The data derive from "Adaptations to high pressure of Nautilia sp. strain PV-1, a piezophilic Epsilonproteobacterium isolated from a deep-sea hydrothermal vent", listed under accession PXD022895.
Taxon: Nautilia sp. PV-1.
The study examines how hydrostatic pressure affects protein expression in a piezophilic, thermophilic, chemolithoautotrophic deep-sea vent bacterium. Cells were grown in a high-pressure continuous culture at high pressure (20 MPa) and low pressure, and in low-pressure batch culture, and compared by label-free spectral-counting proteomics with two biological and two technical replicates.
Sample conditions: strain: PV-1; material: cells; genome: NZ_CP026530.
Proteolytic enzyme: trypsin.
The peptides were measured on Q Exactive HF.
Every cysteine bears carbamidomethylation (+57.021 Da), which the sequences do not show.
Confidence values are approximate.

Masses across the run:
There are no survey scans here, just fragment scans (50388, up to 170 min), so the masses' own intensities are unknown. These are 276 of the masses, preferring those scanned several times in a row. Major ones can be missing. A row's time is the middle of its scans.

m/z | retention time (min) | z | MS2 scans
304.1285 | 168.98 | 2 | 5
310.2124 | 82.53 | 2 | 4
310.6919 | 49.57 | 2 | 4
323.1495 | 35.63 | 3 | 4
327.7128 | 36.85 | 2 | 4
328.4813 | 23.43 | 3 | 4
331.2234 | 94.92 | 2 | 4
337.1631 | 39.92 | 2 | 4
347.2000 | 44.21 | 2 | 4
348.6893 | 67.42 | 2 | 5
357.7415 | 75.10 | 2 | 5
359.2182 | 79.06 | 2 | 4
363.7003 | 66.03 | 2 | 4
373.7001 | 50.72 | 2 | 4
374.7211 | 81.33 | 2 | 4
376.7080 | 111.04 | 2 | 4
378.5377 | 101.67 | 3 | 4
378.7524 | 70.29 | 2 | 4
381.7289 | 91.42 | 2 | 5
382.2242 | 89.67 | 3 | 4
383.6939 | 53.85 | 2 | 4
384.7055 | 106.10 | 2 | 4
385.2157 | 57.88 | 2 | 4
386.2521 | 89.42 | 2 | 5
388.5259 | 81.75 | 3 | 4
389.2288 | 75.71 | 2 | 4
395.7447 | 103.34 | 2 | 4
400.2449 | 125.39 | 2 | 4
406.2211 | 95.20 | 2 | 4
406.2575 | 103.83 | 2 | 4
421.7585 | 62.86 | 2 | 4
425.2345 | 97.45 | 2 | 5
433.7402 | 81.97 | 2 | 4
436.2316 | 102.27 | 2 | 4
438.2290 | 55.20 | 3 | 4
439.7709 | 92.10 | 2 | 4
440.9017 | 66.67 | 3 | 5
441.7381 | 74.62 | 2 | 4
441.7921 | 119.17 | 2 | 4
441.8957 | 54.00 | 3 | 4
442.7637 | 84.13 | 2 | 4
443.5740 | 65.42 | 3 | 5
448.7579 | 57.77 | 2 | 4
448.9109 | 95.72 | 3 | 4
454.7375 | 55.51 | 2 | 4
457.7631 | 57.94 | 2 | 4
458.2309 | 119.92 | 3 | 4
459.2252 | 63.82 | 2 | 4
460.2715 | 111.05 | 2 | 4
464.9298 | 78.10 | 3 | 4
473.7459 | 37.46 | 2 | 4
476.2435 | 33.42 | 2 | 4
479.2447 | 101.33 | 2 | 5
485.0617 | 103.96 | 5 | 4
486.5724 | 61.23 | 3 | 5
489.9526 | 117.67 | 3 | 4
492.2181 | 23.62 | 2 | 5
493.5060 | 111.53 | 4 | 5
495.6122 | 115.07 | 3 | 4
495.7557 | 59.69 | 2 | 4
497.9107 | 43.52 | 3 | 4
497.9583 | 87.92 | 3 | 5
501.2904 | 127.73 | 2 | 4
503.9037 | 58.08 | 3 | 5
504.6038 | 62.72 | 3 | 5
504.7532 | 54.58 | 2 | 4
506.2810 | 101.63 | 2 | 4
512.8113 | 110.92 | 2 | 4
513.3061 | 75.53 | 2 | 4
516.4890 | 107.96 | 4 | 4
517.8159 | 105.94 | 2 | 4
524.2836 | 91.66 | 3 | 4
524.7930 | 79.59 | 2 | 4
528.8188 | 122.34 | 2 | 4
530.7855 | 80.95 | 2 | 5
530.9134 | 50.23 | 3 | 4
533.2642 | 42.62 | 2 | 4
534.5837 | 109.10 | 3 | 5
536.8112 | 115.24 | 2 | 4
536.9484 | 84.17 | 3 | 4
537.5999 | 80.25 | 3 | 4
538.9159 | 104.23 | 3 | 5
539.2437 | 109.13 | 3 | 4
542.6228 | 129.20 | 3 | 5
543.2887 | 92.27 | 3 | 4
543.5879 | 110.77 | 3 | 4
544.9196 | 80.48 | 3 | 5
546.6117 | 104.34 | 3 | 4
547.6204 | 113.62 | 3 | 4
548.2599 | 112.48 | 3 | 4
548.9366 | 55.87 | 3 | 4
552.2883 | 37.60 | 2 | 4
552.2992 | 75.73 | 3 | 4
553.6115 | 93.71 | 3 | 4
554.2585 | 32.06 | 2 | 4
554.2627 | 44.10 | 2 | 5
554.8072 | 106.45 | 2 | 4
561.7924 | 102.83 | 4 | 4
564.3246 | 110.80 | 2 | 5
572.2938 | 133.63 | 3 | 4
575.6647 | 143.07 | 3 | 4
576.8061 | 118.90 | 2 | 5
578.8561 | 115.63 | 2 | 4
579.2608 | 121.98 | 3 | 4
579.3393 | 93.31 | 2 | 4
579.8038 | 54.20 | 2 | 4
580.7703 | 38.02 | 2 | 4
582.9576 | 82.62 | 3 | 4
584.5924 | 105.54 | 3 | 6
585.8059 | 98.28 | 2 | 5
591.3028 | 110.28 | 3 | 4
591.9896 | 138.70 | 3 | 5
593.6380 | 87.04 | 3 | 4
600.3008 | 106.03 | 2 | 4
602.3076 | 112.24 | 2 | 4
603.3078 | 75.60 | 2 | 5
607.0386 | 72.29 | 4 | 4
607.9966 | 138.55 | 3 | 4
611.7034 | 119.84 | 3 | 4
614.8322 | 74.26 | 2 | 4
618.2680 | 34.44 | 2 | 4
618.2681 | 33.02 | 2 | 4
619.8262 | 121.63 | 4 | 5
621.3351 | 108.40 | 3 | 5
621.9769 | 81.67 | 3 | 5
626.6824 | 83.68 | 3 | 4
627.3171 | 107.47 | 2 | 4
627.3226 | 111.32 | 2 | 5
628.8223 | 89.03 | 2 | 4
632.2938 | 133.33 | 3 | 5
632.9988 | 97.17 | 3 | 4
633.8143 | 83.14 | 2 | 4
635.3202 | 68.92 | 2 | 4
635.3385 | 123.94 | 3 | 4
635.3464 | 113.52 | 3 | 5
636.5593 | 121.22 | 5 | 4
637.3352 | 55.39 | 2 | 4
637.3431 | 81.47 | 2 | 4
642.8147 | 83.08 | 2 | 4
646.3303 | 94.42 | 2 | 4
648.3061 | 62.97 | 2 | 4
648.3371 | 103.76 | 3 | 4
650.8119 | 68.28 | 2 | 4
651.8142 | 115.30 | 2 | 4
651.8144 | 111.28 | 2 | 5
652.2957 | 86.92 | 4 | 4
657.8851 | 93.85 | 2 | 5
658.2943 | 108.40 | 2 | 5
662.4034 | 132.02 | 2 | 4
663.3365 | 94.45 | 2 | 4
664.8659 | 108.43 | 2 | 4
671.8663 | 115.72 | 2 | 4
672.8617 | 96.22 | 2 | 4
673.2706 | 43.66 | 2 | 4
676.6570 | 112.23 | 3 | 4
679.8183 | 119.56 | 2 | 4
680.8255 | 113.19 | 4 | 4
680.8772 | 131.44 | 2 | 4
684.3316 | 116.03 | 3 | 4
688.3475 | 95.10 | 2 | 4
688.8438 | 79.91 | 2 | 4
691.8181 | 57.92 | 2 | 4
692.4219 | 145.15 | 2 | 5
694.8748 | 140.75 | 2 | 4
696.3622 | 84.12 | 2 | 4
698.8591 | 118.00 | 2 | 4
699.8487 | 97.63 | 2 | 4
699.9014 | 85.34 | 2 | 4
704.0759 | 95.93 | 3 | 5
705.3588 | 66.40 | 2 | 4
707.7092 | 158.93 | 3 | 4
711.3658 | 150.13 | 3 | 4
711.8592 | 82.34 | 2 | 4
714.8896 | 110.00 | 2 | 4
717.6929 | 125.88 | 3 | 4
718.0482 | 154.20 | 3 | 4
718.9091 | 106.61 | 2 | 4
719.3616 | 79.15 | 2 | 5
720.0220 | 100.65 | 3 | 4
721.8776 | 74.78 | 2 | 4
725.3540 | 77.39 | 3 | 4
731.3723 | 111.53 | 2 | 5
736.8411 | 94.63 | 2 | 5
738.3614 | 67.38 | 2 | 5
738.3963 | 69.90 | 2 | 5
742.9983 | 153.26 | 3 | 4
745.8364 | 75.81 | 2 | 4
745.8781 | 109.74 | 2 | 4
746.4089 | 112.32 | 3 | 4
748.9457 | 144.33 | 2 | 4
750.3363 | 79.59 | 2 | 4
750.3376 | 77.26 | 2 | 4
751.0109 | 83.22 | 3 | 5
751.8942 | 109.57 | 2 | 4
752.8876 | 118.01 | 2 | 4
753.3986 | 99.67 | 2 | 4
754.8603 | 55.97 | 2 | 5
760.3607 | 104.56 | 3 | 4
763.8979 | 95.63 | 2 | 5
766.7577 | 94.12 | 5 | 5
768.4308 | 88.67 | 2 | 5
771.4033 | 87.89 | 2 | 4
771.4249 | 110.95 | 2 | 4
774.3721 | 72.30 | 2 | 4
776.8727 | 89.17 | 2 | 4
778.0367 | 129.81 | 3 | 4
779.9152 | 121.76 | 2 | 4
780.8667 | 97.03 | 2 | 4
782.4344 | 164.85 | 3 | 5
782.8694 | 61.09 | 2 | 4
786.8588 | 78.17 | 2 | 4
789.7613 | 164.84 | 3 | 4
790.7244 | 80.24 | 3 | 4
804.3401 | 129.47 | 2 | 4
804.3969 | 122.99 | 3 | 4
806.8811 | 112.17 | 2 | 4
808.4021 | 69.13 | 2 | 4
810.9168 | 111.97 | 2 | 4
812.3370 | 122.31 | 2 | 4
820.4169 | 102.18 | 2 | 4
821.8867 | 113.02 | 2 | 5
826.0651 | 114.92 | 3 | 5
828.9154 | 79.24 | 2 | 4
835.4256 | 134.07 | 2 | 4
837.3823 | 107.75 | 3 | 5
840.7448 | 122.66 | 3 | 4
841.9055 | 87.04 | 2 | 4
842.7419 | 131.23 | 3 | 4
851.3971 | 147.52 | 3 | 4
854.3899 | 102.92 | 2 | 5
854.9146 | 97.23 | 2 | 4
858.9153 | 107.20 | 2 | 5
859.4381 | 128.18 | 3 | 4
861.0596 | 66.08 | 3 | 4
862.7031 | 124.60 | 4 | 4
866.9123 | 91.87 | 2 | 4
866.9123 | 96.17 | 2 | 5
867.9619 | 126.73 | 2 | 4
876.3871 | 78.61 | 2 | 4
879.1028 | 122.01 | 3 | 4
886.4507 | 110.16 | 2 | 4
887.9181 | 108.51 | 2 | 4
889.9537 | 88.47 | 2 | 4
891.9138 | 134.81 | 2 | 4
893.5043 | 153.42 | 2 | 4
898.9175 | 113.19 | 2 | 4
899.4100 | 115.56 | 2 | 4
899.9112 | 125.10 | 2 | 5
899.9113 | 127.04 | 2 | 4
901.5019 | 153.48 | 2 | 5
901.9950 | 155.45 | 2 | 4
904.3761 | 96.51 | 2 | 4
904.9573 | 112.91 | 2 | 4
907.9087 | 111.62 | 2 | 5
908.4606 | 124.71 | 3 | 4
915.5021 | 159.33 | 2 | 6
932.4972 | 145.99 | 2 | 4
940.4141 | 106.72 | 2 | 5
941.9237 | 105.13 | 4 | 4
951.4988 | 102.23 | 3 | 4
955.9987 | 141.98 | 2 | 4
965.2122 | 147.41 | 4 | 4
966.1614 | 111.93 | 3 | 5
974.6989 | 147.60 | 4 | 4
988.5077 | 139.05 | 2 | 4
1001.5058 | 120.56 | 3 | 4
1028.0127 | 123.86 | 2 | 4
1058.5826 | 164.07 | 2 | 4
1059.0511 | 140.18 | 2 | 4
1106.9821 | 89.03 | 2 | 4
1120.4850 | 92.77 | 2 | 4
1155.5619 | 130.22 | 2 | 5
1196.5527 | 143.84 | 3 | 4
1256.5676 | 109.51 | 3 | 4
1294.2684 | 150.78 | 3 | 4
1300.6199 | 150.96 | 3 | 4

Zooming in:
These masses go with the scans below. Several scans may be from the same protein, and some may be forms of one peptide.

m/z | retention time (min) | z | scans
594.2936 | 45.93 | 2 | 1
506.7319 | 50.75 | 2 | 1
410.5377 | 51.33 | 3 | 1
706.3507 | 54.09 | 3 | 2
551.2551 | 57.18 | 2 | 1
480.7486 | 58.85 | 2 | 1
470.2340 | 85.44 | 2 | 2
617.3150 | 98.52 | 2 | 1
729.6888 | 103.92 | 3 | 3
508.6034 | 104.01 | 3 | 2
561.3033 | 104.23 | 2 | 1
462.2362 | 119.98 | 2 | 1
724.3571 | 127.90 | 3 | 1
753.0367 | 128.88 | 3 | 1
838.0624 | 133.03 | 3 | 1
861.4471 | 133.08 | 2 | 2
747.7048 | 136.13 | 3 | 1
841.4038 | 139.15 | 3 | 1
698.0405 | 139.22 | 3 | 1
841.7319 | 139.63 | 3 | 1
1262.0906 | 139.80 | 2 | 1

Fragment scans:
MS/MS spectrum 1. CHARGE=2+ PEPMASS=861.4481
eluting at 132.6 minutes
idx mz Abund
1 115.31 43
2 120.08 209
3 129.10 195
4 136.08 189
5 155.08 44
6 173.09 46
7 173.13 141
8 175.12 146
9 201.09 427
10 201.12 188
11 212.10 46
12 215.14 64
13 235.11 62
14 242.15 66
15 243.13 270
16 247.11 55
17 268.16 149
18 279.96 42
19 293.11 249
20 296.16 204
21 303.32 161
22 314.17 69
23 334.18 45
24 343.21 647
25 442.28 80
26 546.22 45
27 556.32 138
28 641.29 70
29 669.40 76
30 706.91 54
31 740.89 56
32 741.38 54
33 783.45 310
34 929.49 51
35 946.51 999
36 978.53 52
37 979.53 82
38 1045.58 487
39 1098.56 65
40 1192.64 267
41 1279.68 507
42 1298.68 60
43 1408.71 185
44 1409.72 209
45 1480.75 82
Matched peaks: 175.12 -> y1 +R | 343.21 -> y3 +PA | 442.28 -> y4 +V | 556.32 -> y5 +N | 669.40 -> y6 +L | 783.45 -> y7 +N | 946.51 -> y8 +Y | 1045.58 -> y9 +V | 1192.64 -> y10 +F | 1279.68 -> y11 +S | 1408.71 -> y12 +E | 201.09 -> b2 +EA | 314.17 -> b3 +I | 929.49 -> y8-NH3 | 296.16 -> b3-H2O | 173.09 -> a2 | 215.14 -> internal-IE-CO | 235.11 -> internal-SF | 243.13 -> internal-IE | 268.16 -> internal-VPA | 334.18 -> internal-SFV | 120.08 -> imm. F | 136.08 -> imm. Y | 1409.72 -> y12 iso1
Likeliest peptide: EAIESFVYNLNVPAR (confident, 99%)

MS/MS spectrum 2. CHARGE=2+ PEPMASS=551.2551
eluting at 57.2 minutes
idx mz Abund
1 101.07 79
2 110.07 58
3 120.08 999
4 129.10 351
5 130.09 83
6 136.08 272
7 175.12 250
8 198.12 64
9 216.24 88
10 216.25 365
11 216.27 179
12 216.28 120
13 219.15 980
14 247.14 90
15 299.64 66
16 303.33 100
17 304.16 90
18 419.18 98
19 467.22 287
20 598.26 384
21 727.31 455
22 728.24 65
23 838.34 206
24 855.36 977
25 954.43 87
Matched peaks: none
Likeliest peptide: unassigned

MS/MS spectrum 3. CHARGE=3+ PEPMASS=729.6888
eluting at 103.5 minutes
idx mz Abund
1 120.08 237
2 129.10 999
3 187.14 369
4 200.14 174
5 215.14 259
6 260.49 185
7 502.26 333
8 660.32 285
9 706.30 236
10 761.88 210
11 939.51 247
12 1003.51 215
Matched peaks: 187.14 -> y3(2+) +IIK | 1003.51 -> y8 | 502.26 -> y8(2+) | 761.88 -> y12(2+) | 215.14 -> b2 +LT | 129.10 -> y1-H2O | 939.51 -> y8-CH4SO | 120.08 -> imm. F
Likeliest peptide: LTDATYKDFEPEM[Oxidation]QEIIK (tentative, 60%)

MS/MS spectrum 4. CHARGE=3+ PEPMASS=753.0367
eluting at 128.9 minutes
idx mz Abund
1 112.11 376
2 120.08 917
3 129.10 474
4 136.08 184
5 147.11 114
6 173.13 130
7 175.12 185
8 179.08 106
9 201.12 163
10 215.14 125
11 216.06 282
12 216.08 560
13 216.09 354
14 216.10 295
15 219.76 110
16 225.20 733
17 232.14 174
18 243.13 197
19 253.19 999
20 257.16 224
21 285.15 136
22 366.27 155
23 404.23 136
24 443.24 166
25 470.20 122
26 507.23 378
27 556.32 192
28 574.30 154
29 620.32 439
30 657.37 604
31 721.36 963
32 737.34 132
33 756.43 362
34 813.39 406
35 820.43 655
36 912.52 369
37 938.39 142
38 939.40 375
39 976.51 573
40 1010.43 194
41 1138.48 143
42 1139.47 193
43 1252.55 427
Matched peaks: 175.12 -> y1 +R | 507.23 -> y4 +NM[Oxidation]A | 620.32 -> y5 +I | 721.36 -> y6 +T | 820.43 -> y7 +V | 976.51 -> y9 +GV | 285.15 -> b4 | 443.24 -> y4-CH4SO | 556.32 -> y5-CH4SO | 657.37 -> y6-CH4SO | 756.43 -> y7-CH4SO | 912.52 -> y9-CH4SO | 257.16 -> a4 | 216.10 -> internal-GSA | 120.08 -> imm. F
Likeliest peptide: GGGLFGSAEM[Oxidation]TGSIGVVTINM[Oxidation]AR (fairly confident, 90%)

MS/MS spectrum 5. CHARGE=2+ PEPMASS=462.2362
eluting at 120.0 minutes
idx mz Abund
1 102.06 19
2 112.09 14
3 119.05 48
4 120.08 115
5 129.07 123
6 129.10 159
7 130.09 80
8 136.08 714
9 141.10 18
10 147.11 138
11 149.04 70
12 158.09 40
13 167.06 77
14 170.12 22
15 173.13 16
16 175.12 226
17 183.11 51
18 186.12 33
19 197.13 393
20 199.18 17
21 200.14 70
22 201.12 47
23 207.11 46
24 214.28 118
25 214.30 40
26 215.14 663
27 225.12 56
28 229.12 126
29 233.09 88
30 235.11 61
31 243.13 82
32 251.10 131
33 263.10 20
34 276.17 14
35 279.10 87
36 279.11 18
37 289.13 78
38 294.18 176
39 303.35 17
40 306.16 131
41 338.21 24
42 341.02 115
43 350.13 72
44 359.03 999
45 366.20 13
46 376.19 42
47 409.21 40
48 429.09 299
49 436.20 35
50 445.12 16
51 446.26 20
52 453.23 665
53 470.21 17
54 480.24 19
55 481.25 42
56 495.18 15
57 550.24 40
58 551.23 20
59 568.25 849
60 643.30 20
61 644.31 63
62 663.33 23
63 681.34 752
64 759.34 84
Matched peaks: 175.12 -> y1 +R | 306.16 -> y2 +M | 453.23 -> y3 +F | 568.25 -> y4 +D | 681.34 -> y5 +L | 243.13 -> b2 +EI | 158.09 -> y1-NH3 | 289.13 -> y2-NH3 | 436.20 -> y3-NH3 | 550.24 -> y4-H2O | 551.23 -> y4-NH3 | 663.33 -> y5-H2O | 225.12 -> b2-H2O | 338.21 -> b3-H2O | 102.06 -> a1 | 215.14 -> a2 | 201.12 -> internal-LD-CO | 229.12 -> internal-LD | 235.11 -> internal-DF-CO | 263.10 -> internal-DF | 279.11 -> internal-FM | 376.19 -> internal-LDF | 112.09 -> imm. R-NH3 | 120.08 -> imm. F
Likeliest peptide: EILDFMR (fairly confident, 90%)

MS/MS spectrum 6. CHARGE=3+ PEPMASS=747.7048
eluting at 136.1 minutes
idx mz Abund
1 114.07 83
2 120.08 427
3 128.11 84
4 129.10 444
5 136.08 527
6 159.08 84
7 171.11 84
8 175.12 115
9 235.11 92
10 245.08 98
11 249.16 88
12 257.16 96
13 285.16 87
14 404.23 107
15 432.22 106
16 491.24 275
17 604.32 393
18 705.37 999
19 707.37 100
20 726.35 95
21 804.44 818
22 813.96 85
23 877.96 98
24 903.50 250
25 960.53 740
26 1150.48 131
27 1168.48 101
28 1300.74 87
Compared with scan 4, this peptide measures about 16.00 Da lighter. Recurring here: that scan's b4 and y1. Shifted by that mass: scan 4's y4 to 491.24, y5 to 604.32, y6 to 705.37, y7 to 804.44, y9 to 960.53.
Matched peaks: 175.12 -> y1 +R | 491.24 -> y4 +NMA | 604.32 -> y5 +I | 705.37 -> y6 +T | 804.44 -> y7 +V | 903.50 -> y8 +V | 960.53 -> y9 +G | 285.16 -> b4 | 432.22 -> b5 +F | 1150.48 -> b13-H2O | 257.16 -> a4 | 404.23 -> a5 | 159.08 -> internal-SA | 171.11 -> internal-GL | 120.08 -> imm. F
Likeliest peptide: GGGLFGSAEM[Oxidation]TGSIGVVTINMAR (fairly confident, 90%)

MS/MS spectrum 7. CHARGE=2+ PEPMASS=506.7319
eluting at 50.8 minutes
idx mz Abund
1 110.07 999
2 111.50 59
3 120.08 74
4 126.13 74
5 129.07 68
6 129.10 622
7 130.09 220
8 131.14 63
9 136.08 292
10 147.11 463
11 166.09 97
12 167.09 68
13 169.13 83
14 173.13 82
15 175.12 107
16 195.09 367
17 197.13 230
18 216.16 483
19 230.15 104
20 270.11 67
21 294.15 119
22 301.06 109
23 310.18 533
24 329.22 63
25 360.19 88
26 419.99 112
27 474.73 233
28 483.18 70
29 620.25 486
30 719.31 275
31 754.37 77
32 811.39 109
Matched peaks: 147.11 -> y1 +K | 294.15 -> y2 +M[Oxidation] | 195.09 -> b2 +HG | 620.25 -> b5 +YFD | 719.31 -> b6 +V | 129.10 -> y1-H2O | 130.09 -> y1-NH3 | 230.15 -> y2-CH4SO | 329.22 -> y3-CH4SO | 754.37 -> y6-CH4SO | 811.39 -> y7-CH4SO | 167.09 -> a2 | 474.73 -> p-CH4SO(2+) | 483.18 -> internal-GYFD | 110.07 -> imm. H | 120.08 -> imm. F | 136.08 -> imm. Y
Likeliest peptide: HGYFDVM[Oxidation]K (leaning, 75%)

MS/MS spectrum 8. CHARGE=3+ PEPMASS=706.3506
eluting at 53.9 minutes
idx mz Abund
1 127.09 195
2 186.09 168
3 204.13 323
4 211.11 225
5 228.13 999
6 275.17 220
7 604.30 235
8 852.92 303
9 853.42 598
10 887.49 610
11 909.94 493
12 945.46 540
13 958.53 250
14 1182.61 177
Matched peaks: 204.13 -> y2 +GK | 275.17 -> y3 +A | 604.30 -> y6 +NNT | 887.49 -> y9 +GLI | 958.53 -> y10 +A | 1182.61 -> y12 +SH | 852.92 -> y17(2+) | 909.94 -> y18(2+) +N | 945.46 -> y19(2+) +A | 228.13 -> b2 +IN | 211.11 -> b2-NH3 | 186.09 -> internal-NA | 853.42 -> y17(2+) iso1
Likeliest peptide: INANSNTGYSHAGLINNTAGK (fairly confident, 90%)

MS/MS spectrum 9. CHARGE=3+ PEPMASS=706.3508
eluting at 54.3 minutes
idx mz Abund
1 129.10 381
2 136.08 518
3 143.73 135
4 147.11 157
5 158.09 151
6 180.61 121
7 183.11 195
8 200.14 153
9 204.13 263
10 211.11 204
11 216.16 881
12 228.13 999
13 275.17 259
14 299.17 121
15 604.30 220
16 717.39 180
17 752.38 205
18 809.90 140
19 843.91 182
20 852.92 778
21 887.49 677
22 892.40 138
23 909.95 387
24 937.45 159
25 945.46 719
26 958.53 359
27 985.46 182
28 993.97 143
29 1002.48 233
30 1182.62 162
Same precursor as scan 8 and at about the same time. The peaks in common include that scan's y3, y6, y9, y10, y12, y17(2+), y18(2+) and y19(2+).
Matched peaks: 147.11 -> y1 +K | 204.13 -> y2 +G | 275.17 -> y3 +A | 604.30 -> y6 +NNT | 717.39 -> y7 +I | 887.49 -> y9 +GL | 958.53 -> y10 +A | 1182.62 -> y12 +SH | 752.38 -> y15(2+) +TGY | 852.92 -> y17(2+) +SN | 909.95 -> y18(2+) +N | 945.46 -> y19(2+) +A | 1002.48 -> y20(2+) +N | 228.13 -> b2 +IN | 299.17 -> b3 +A | 129.10 -> y1-H2O | 843.91 -> y17-H2O(2+) | 993.97 -> y20-NH3(2+) | 211.11 -> b2-NH3 | 200.14 -> a2 | 136.08 -> imm. Y
Likeliest peptide: INANSNTGYSHAGLINNTAGK (confident, 99%)

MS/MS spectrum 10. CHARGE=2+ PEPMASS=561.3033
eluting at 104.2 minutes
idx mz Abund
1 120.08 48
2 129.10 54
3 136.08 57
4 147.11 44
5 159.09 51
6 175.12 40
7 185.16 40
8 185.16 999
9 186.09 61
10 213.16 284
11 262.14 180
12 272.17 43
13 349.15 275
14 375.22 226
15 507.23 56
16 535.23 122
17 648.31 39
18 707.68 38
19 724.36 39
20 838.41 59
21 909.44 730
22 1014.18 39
Matched peaks: 147.11 -> y1 +K | 262.14 -> y2 +D | 375.22 -> y3 +L | 724.36 -> y5 +YW | 838.41 -> y6 +N | 909.44 -> y7 +A | 213.16 -> b2 +VI | 129.10 -> y1-H2O | 185.16 -> a2 | 186.09 -> internal-AN | 349.15 -> internal-ANY | 535.23 -> internal-ANYW | 136.08 -> imm. Y | 159.09 -> imm. W
Likeliest peptide: VIANYWLDK (confident, 99%)

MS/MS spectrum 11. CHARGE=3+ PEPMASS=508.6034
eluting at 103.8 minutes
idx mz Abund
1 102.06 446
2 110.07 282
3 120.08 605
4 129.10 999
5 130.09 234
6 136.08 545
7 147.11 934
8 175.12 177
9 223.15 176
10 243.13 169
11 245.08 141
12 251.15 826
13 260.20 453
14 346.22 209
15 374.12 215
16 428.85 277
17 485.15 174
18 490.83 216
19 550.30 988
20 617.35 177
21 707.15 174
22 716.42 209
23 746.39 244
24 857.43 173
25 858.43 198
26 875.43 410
Matched peaks: 147.11 -> y1 +K | 260.20 -> y2 +L | 746.39 -> y6 | 875.43 -> y7 +E | 251.15 -> b2 +HL | 550.30 -> b5 +LEG | 129.10 -> y1-H2O | 130.09 -> y1-NH3 | 857.43 -> y7-H2O | 346.22 -> b3-H2O | 223.15 -> a2 | 243.13 -> internal-LE | 245.08 -> internal-ED | 374.12 -> internal-EDE | 102.06 -> imm. E | 110.07 -> imm. H
Likeliest peptide: HLLEGVEDEELLK (confident, 98%)

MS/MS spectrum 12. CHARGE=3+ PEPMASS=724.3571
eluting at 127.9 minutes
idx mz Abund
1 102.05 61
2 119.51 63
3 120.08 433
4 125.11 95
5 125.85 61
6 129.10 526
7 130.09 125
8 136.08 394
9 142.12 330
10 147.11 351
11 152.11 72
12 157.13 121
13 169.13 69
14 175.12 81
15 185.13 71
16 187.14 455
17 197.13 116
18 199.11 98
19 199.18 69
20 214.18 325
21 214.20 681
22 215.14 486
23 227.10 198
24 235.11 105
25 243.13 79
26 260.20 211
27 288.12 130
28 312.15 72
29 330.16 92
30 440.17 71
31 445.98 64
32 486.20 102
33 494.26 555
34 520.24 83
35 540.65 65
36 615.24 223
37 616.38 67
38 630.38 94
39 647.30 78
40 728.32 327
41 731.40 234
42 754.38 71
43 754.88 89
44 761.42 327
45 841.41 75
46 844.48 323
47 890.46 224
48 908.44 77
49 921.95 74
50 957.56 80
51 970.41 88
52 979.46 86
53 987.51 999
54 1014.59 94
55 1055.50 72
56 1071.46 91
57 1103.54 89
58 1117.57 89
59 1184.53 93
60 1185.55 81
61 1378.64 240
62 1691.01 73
Matched peaks: 147.11 -> y1 +K | 260.20 -> y2 +I | 187.14 -> y3(2+) +I | 630.38 -> y5 +QE | 761.42 -> y6 +M | 890.46 -> y7 +E | 987.51 -> y8 +P | 494.26 -> y8(2+) | 1378.64 -> y11 +DFE | 215.14 -> b2 +LT | 330.16 -> b3 +D | 908.44 -> b8 | 1055.50 -> b9 +F | 1184.53 -> b10 +E | 129.10 -> y1-H2O | 130.09 -> y1-NH3 | 197.13 -> b2-H2O | 312.15 -> b3-H2O | 647.30 -> b6-H2O | 199.11 -> internal-EP-CO | 227.10 -> internal-EP | 243.13 -> internal-EI | 288.12 -> internal-TDA | 486.20 -> internal-PEMQ | 520.24 -> internal-KDFE | 615.24 -> internal-PEMQE | 728.32 -> internal-PEMQEI | 102.05 -> imm. E | 120.08 -> imm. F | 136.08 -> imm. Y
Likeliest peptide: LTDATYKDFEPEMQEIIK (confident, 99%)

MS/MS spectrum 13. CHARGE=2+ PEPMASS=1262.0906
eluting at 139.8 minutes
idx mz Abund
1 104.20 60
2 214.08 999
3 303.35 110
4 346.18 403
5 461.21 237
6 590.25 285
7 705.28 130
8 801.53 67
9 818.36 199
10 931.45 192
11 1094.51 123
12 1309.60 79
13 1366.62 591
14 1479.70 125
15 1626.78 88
Matched peaks: 346.18 -> y3 +GNR | 461.21 -> y4 +N[Deamidated] | 590.25 -> y5 +E | 705.28 -> y6 +D | 818.36 -> y7 +I | 931.45 -> y8 +I | 1094.51 -> y9 +Y | 1309.60 -> y11 +SQ | 1366.62 -> y12 +G | 1479.70 -> y13 +I | 1626.78 -> y14 +F
Likeliest peptide: IGSSYFQNFIGSQYIIDEN[Deamidated]GNR (confident, 98%)

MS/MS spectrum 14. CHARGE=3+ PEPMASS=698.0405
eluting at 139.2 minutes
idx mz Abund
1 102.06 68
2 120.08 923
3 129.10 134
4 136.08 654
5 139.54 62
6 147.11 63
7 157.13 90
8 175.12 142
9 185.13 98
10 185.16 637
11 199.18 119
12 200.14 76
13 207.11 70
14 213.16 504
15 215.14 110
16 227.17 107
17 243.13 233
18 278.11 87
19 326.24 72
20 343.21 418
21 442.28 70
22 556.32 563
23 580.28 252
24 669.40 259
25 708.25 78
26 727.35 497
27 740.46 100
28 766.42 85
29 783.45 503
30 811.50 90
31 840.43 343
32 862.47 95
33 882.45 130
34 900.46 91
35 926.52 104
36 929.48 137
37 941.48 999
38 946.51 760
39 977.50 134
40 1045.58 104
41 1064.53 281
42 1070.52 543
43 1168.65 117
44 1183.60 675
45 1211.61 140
Compared with scan 1, this peptide measures about 370.22 Da heavier. The peaks in common include scan 1's y1, y3, y4, y5, y6, y7, y8 and y9.
Matched peaks: 175.12 -> y1 +R | 343.21 -> y3 +PA | 442.28 -> y4 +V | 556.32 -> y5 +N | 669.40 -> y6 +L | 783.45 -> y7 +N | 946.51 -> y8 +Y | 1045.58 -> y9 +V | 243.13 -> b2 +EI | 900.46 -> b8 | 766.42 -> y7-NH3 | 929.48 -> y8-NH3 | 882.45 -> b8-H2O | 102.06 -> a1 | 215.14 -> a2 | 157.13 -> internal-AI-CO | 185.13 -> internal-AI | 278.11 -> internal-YN | 120.08 -> imm. F | 136.08 -> imm. Y
Likeliest peptide: EIKEAIESFVYNLNVPAR (confident, 99%)

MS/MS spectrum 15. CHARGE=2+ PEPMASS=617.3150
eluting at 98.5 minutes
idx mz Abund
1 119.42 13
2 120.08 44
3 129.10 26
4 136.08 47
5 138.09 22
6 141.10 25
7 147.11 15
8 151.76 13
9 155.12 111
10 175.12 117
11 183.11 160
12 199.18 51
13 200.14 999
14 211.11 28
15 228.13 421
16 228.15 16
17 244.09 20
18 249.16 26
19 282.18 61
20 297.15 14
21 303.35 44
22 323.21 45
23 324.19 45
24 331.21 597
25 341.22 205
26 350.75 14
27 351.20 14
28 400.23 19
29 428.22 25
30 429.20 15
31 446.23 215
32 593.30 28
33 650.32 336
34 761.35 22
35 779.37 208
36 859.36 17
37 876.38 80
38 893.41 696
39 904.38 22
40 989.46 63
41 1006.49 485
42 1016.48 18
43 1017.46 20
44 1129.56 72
Matched peaks: 175.12 -> y1 +R | 331.21 -> y3 +GV | 446.23 -> y4 +N[Deamidated] | 593.30 -> y5 +F | 297.15 -> y5(2+) | 650.32 -> y6 +G | 779.37 -> y7 +E | 893.41 -> y8 +N | 1006.49 -> y9 +L | 228.13 -> b2 +NL | 341.22 -> b3 +L | 428.22 -> y4-H2O | 429.20 -> y4-NH3 | 761.35 -> y7-H2O | 876.38 -> y8-NH3 | 989.46 -> y9-NH3 | 211.11 -> b2-NH3 | 323.21 -> b3-H2O | 324.19 -> b3-NH3 | 200.14 -> a2 | 244.09 -> internal-NE | 120.08 -> imm. F
Likeliest peptide: NLLNEGFN[Deamidated]GVR (confident, 99%)

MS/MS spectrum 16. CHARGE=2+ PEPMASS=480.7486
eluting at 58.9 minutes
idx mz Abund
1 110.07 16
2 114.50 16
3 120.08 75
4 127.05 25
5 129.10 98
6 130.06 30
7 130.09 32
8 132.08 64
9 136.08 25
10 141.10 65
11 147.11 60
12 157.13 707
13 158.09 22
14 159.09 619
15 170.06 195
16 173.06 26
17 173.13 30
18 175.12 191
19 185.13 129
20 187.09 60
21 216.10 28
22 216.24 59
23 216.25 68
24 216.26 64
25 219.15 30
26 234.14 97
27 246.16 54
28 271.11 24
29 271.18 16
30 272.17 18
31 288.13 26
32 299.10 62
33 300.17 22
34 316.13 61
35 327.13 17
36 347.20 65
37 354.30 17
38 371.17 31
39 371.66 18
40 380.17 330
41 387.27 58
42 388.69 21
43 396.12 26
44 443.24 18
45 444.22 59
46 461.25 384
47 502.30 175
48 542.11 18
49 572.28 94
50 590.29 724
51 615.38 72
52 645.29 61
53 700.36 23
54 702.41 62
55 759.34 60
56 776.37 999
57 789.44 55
Matched peaks: 175.12 -> y1 +R | 246.16 -> y2 +A | 347.20 -> y3 +T | 461.25 -> y4 +N | 590.29 -> y5 +E | 776.37 -> y6 +W | 388.69 -> y6(2+) | 185.13 -> b2 +AL | 158.09 -> y1-NH3 | 443.24 -> y4-H2O | 444.22 -> y4-NH3 | 572.28 -> y5-H2O | 759.34 -> y6-NH3 | 380.17 -> y6-NH3(2+) | 157.13 -> a2 | 272.17 -> internal-LW-CO | 288.13 -> internal-WE-CO | 300.17 -> internal-LW | 316.13 -> internal-WE | 159.09 -> imm. W
Likeliest peptide: ALWENTAR (confident, 99%)
Probable second peptide in the scan: GDSSIDVIR [z=2] - 173.06 -> b2 | 387.27 -> y3 | 502.30 -> y4 | 615.38 -> y5 | 702.41 -> y6 | 789.44 -> y7

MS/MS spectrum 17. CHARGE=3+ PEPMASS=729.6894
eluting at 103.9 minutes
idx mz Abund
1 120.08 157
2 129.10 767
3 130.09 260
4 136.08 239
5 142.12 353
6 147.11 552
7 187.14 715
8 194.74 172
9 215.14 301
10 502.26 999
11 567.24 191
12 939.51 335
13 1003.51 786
Against scan 12, the neutral mass is about 16.00 Da heavier. Recurring here: scan 12's b2, y1 and y3(2+). Moved by the same mass: that scan's y8 to 1003.51.
Matched peaks: 147.11 -> y1 +K | 187.14 -> y3(2+) +II | 1003.51 -> y8 | 215.14 -> b2 +LT | 129.10 -> y1-H2O | 130.09 -> y1-NH3 | 939.51 -> y8-CH4SO | 120.08 -> imm. F | 136.08 -> imm. Y
Likeliest peptide: LTDATYKDFEPEM[Oxidation]QEIIK (fairly confident, 90%)

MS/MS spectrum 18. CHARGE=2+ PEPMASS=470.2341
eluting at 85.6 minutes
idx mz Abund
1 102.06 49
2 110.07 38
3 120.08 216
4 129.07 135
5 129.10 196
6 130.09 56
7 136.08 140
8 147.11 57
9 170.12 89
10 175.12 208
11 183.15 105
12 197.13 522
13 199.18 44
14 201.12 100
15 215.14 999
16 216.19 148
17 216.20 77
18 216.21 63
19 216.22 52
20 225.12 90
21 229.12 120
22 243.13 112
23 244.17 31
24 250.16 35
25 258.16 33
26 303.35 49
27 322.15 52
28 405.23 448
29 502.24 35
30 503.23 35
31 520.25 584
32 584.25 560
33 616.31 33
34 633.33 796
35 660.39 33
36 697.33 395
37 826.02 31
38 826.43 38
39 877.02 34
Compared with scan 5, the neutral mass is about 16.00 Da heavier. The peaks in common include that scan's b2 and y1. Moved by the same mass: scan 5's y2 to 322.15, y4 to 584.25, y5 to 697.33.
Matched peaks: 175.12 -> y1 +R | 322.15 -> y2 +M[Oxidation] | 584.25 -> y4 +DF | 697.33 -> y5 +L | 243.13 -> b2 +EI | 258.16 -> y2-CH4SO | 405.23 -> y3-CH4SO | 520.25 -> y4-CH4SO | 633.33 -> y5-CH4SO | 225.12 -> b2-H2O | 102.06 -> a1 | 215.14 -> a2 | 120.08 -> imm. F
Likeliest peptide: EILDFM[Oxidation]R (leaning, 65%)

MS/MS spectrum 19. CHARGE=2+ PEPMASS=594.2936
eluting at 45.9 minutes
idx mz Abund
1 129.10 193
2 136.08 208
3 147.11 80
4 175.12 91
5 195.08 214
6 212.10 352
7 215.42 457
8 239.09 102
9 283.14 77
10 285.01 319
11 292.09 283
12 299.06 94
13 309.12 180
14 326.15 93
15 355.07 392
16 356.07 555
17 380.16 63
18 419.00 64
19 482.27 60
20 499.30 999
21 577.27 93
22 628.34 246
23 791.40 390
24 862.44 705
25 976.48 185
Matched peaks: 175.12 -> y1 +R | 499.30 -> y5 | 628.34 -> y6 +E | 791.40 -> y7 +Y | 862.44 -> y8 +A | 976.48 -> y9 +N | 212.10 -> b2 +NP | 326.15 -> b3 +N | 482.27 -> y5-NH3 | 195.08 -> b2-NH3 | 309.12 -> b3-NH3 | 380.16 -> b4-NH3 | 283.14 -> internal-PNA | 136.08 -> imm. Y
Likeliest peptide: NPNAYEPGAVR (confident, 99%)

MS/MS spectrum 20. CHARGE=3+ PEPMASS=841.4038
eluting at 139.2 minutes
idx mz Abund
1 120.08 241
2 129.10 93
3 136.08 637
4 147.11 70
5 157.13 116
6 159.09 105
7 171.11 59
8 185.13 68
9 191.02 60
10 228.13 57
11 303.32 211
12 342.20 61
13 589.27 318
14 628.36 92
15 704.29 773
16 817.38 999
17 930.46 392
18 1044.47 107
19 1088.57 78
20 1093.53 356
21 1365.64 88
Compared with scan 13, the neutral mass is about 0.98 Da lighter. Moved by the same mass: scan 13's y5 to 589.27, y6 to 704.29, y7 to 817.38, y8 to 930.46, y9 to 1093.53.
Matched peaks: 589.27 -> y5 | 704.29 -> y6 +D | 817.38 -> y7 +I | 930.46 -> y8 +I | 1093.53 -> y9 +Y | 1365.64 -> y12 +GSQ | 171.11 -> b2 +IG | 1044.47 -> b9 | 342.20 -> internal-IID | 120.08 -> imm. F | 136.08 -> imm. Y
Likeliest peptide: IGSSYFQNFIGSQYIIDENGNR (fairly confident, 90%)

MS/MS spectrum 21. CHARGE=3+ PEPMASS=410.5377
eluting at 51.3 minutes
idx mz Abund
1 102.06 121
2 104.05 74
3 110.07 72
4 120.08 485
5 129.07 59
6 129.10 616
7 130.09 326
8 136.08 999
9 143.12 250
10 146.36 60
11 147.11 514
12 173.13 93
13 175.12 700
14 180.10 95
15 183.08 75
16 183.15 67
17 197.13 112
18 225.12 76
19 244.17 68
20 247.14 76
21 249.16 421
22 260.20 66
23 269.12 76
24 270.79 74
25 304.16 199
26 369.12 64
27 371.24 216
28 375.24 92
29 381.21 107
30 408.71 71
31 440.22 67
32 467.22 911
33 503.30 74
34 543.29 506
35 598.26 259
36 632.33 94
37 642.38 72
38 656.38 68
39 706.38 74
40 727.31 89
Matched peaks: none
Likeliest peptide: not identified

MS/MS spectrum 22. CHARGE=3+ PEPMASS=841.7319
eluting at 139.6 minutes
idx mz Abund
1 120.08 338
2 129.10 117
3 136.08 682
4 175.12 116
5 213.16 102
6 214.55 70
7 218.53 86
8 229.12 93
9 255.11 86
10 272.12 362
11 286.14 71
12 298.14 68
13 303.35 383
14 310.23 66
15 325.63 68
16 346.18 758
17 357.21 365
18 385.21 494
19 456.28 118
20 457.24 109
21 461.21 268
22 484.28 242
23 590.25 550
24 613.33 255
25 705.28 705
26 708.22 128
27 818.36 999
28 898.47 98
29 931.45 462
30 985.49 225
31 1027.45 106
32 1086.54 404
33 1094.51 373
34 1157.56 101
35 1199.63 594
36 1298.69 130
Same neutral mass as scan 13, at another charge and at about the same time. Recurring here: scan 13's y3, y4, y5, y6, y7, y8 and y9.
Matched peaks: 175.12 -> y1 +R | 346.18 -> y3 +GN | 461.21 -> y4 +N[Deamidated] | 590.25 -> y5 +E | 705.28 -> y6 +D | 818.36 -> y7 +I | 931.45 -> y8 +I | 1094.51 -> y9 +Y | 1157.56 -> b10 | 1027.45 -> b9-NH3 | 229.12 -> internal-ID | 120.08 -> imm. F | 136.08 -> imm. Y
Likeliest peptide: IGSSYFQNFIGSQYIIDEN[Deamidated]GNR (fairly confident, 90%)

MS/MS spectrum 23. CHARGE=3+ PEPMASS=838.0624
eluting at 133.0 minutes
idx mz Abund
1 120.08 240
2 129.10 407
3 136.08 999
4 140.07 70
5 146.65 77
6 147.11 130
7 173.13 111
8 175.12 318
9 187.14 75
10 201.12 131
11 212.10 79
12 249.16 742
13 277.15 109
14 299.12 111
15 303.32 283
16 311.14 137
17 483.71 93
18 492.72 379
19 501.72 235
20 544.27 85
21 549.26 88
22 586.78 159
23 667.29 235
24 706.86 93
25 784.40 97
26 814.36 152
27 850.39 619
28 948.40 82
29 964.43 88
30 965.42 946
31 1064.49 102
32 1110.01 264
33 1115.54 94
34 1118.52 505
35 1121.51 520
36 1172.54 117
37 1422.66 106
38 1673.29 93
Matched peaks: 175.12 -> y1 +R | 850.39 -> y7 | 965.42 -> y8 +N[Deamidated] | 1064.49 -> y9 +V | 1121.51 -> y10 +G | 1422.66 -> y13 +STI | 1118.52 -> y20(2+) | 277.15 -> b2 +YL | 1110.01 -> y20-NH3(2+) | 249.16 -> a2 | 667.29 -> internal-PGFNNH | 120.08 -> imm. F | 136.08 -> imm. Y
Likeliest peptide: YLPGFNNHFSTIGVN[Deamidated]GMNEMIR (fairly confident, 90%)

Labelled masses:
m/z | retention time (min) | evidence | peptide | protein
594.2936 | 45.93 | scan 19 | NPNAYEPGAVR | nrdD
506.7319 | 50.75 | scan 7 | HGYFDVM[Oxidation]K (uncertain) | nrdD, if the peptide is right
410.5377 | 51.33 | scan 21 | no label | -
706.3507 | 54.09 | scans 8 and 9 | INANSNTGYSHAGLINNTAGK | nrdD
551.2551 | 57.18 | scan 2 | no label | -
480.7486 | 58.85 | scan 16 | ALWENTAR | nrdD
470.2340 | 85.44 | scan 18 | EILDFM[Oxidation]R (uncertain) | nrdD, if the peptide is right
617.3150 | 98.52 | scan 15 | NLLNEGFN[Deamidated]GVR | nrdD
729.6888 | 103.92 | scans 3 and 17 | LTDATYKDFEPEM[Oxidation]QEIIK | nrdD
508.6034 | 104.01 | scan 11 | HLLEGVEDEELLK | nrdD
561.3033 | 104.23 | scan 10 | VIANYWLDK | nrdD
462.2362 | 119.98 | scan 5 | EILDFMR | nrdD
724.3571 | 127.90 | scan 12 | LTDATYKDFEPEMQEIIK | nrdD
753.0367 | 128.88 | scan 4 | GGGLFGSAEM[Oxidation]TGSIGVVTINM[Oxidation]AR | nrdD
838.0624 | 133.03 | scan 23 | YLPGFNNHFSTIGVN[Deamidated]GMNEMIR | nrdD
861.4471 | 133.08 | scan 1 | EAIESFVYNLNVPAR | nrdD
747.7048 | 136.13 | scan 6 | GGGLFGSAEM[Oxidation]TGSIGVVTINMAR | nrdD
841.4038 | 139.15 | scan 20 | IGSSYFQNFIGSQYIIDENGNR | nrdD
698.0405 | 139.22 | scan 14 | EIKEAIESFVYNLNVPAR | nrdD
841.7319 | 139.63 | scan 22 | IGSSYFQNFIGSQYIIDEN[Deamidated]GNR | nrdD
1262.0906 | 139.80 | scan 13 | IGSSYFQNFIGSQYIIDEN[Deamidated]GNR | nrdD

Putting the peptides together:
- Scans 1, 4, 5, 6, 8, 9, 10, 11, 12, 13, 14, 15, 16, 17, 19, 20, 22 and 23: 13 peptides of Anaerobic ribonucleoside-triphosphate reductase (nrdD, B9L713, Nautilia profundicola). These scans cover residues 116-145, 179-189, 244-261, 291-303, 315-332, 370-399, 402-412, 429-451, 500-521 and 541-547 of its 703 residues. Scans 3, 7 and 18 may belong here too.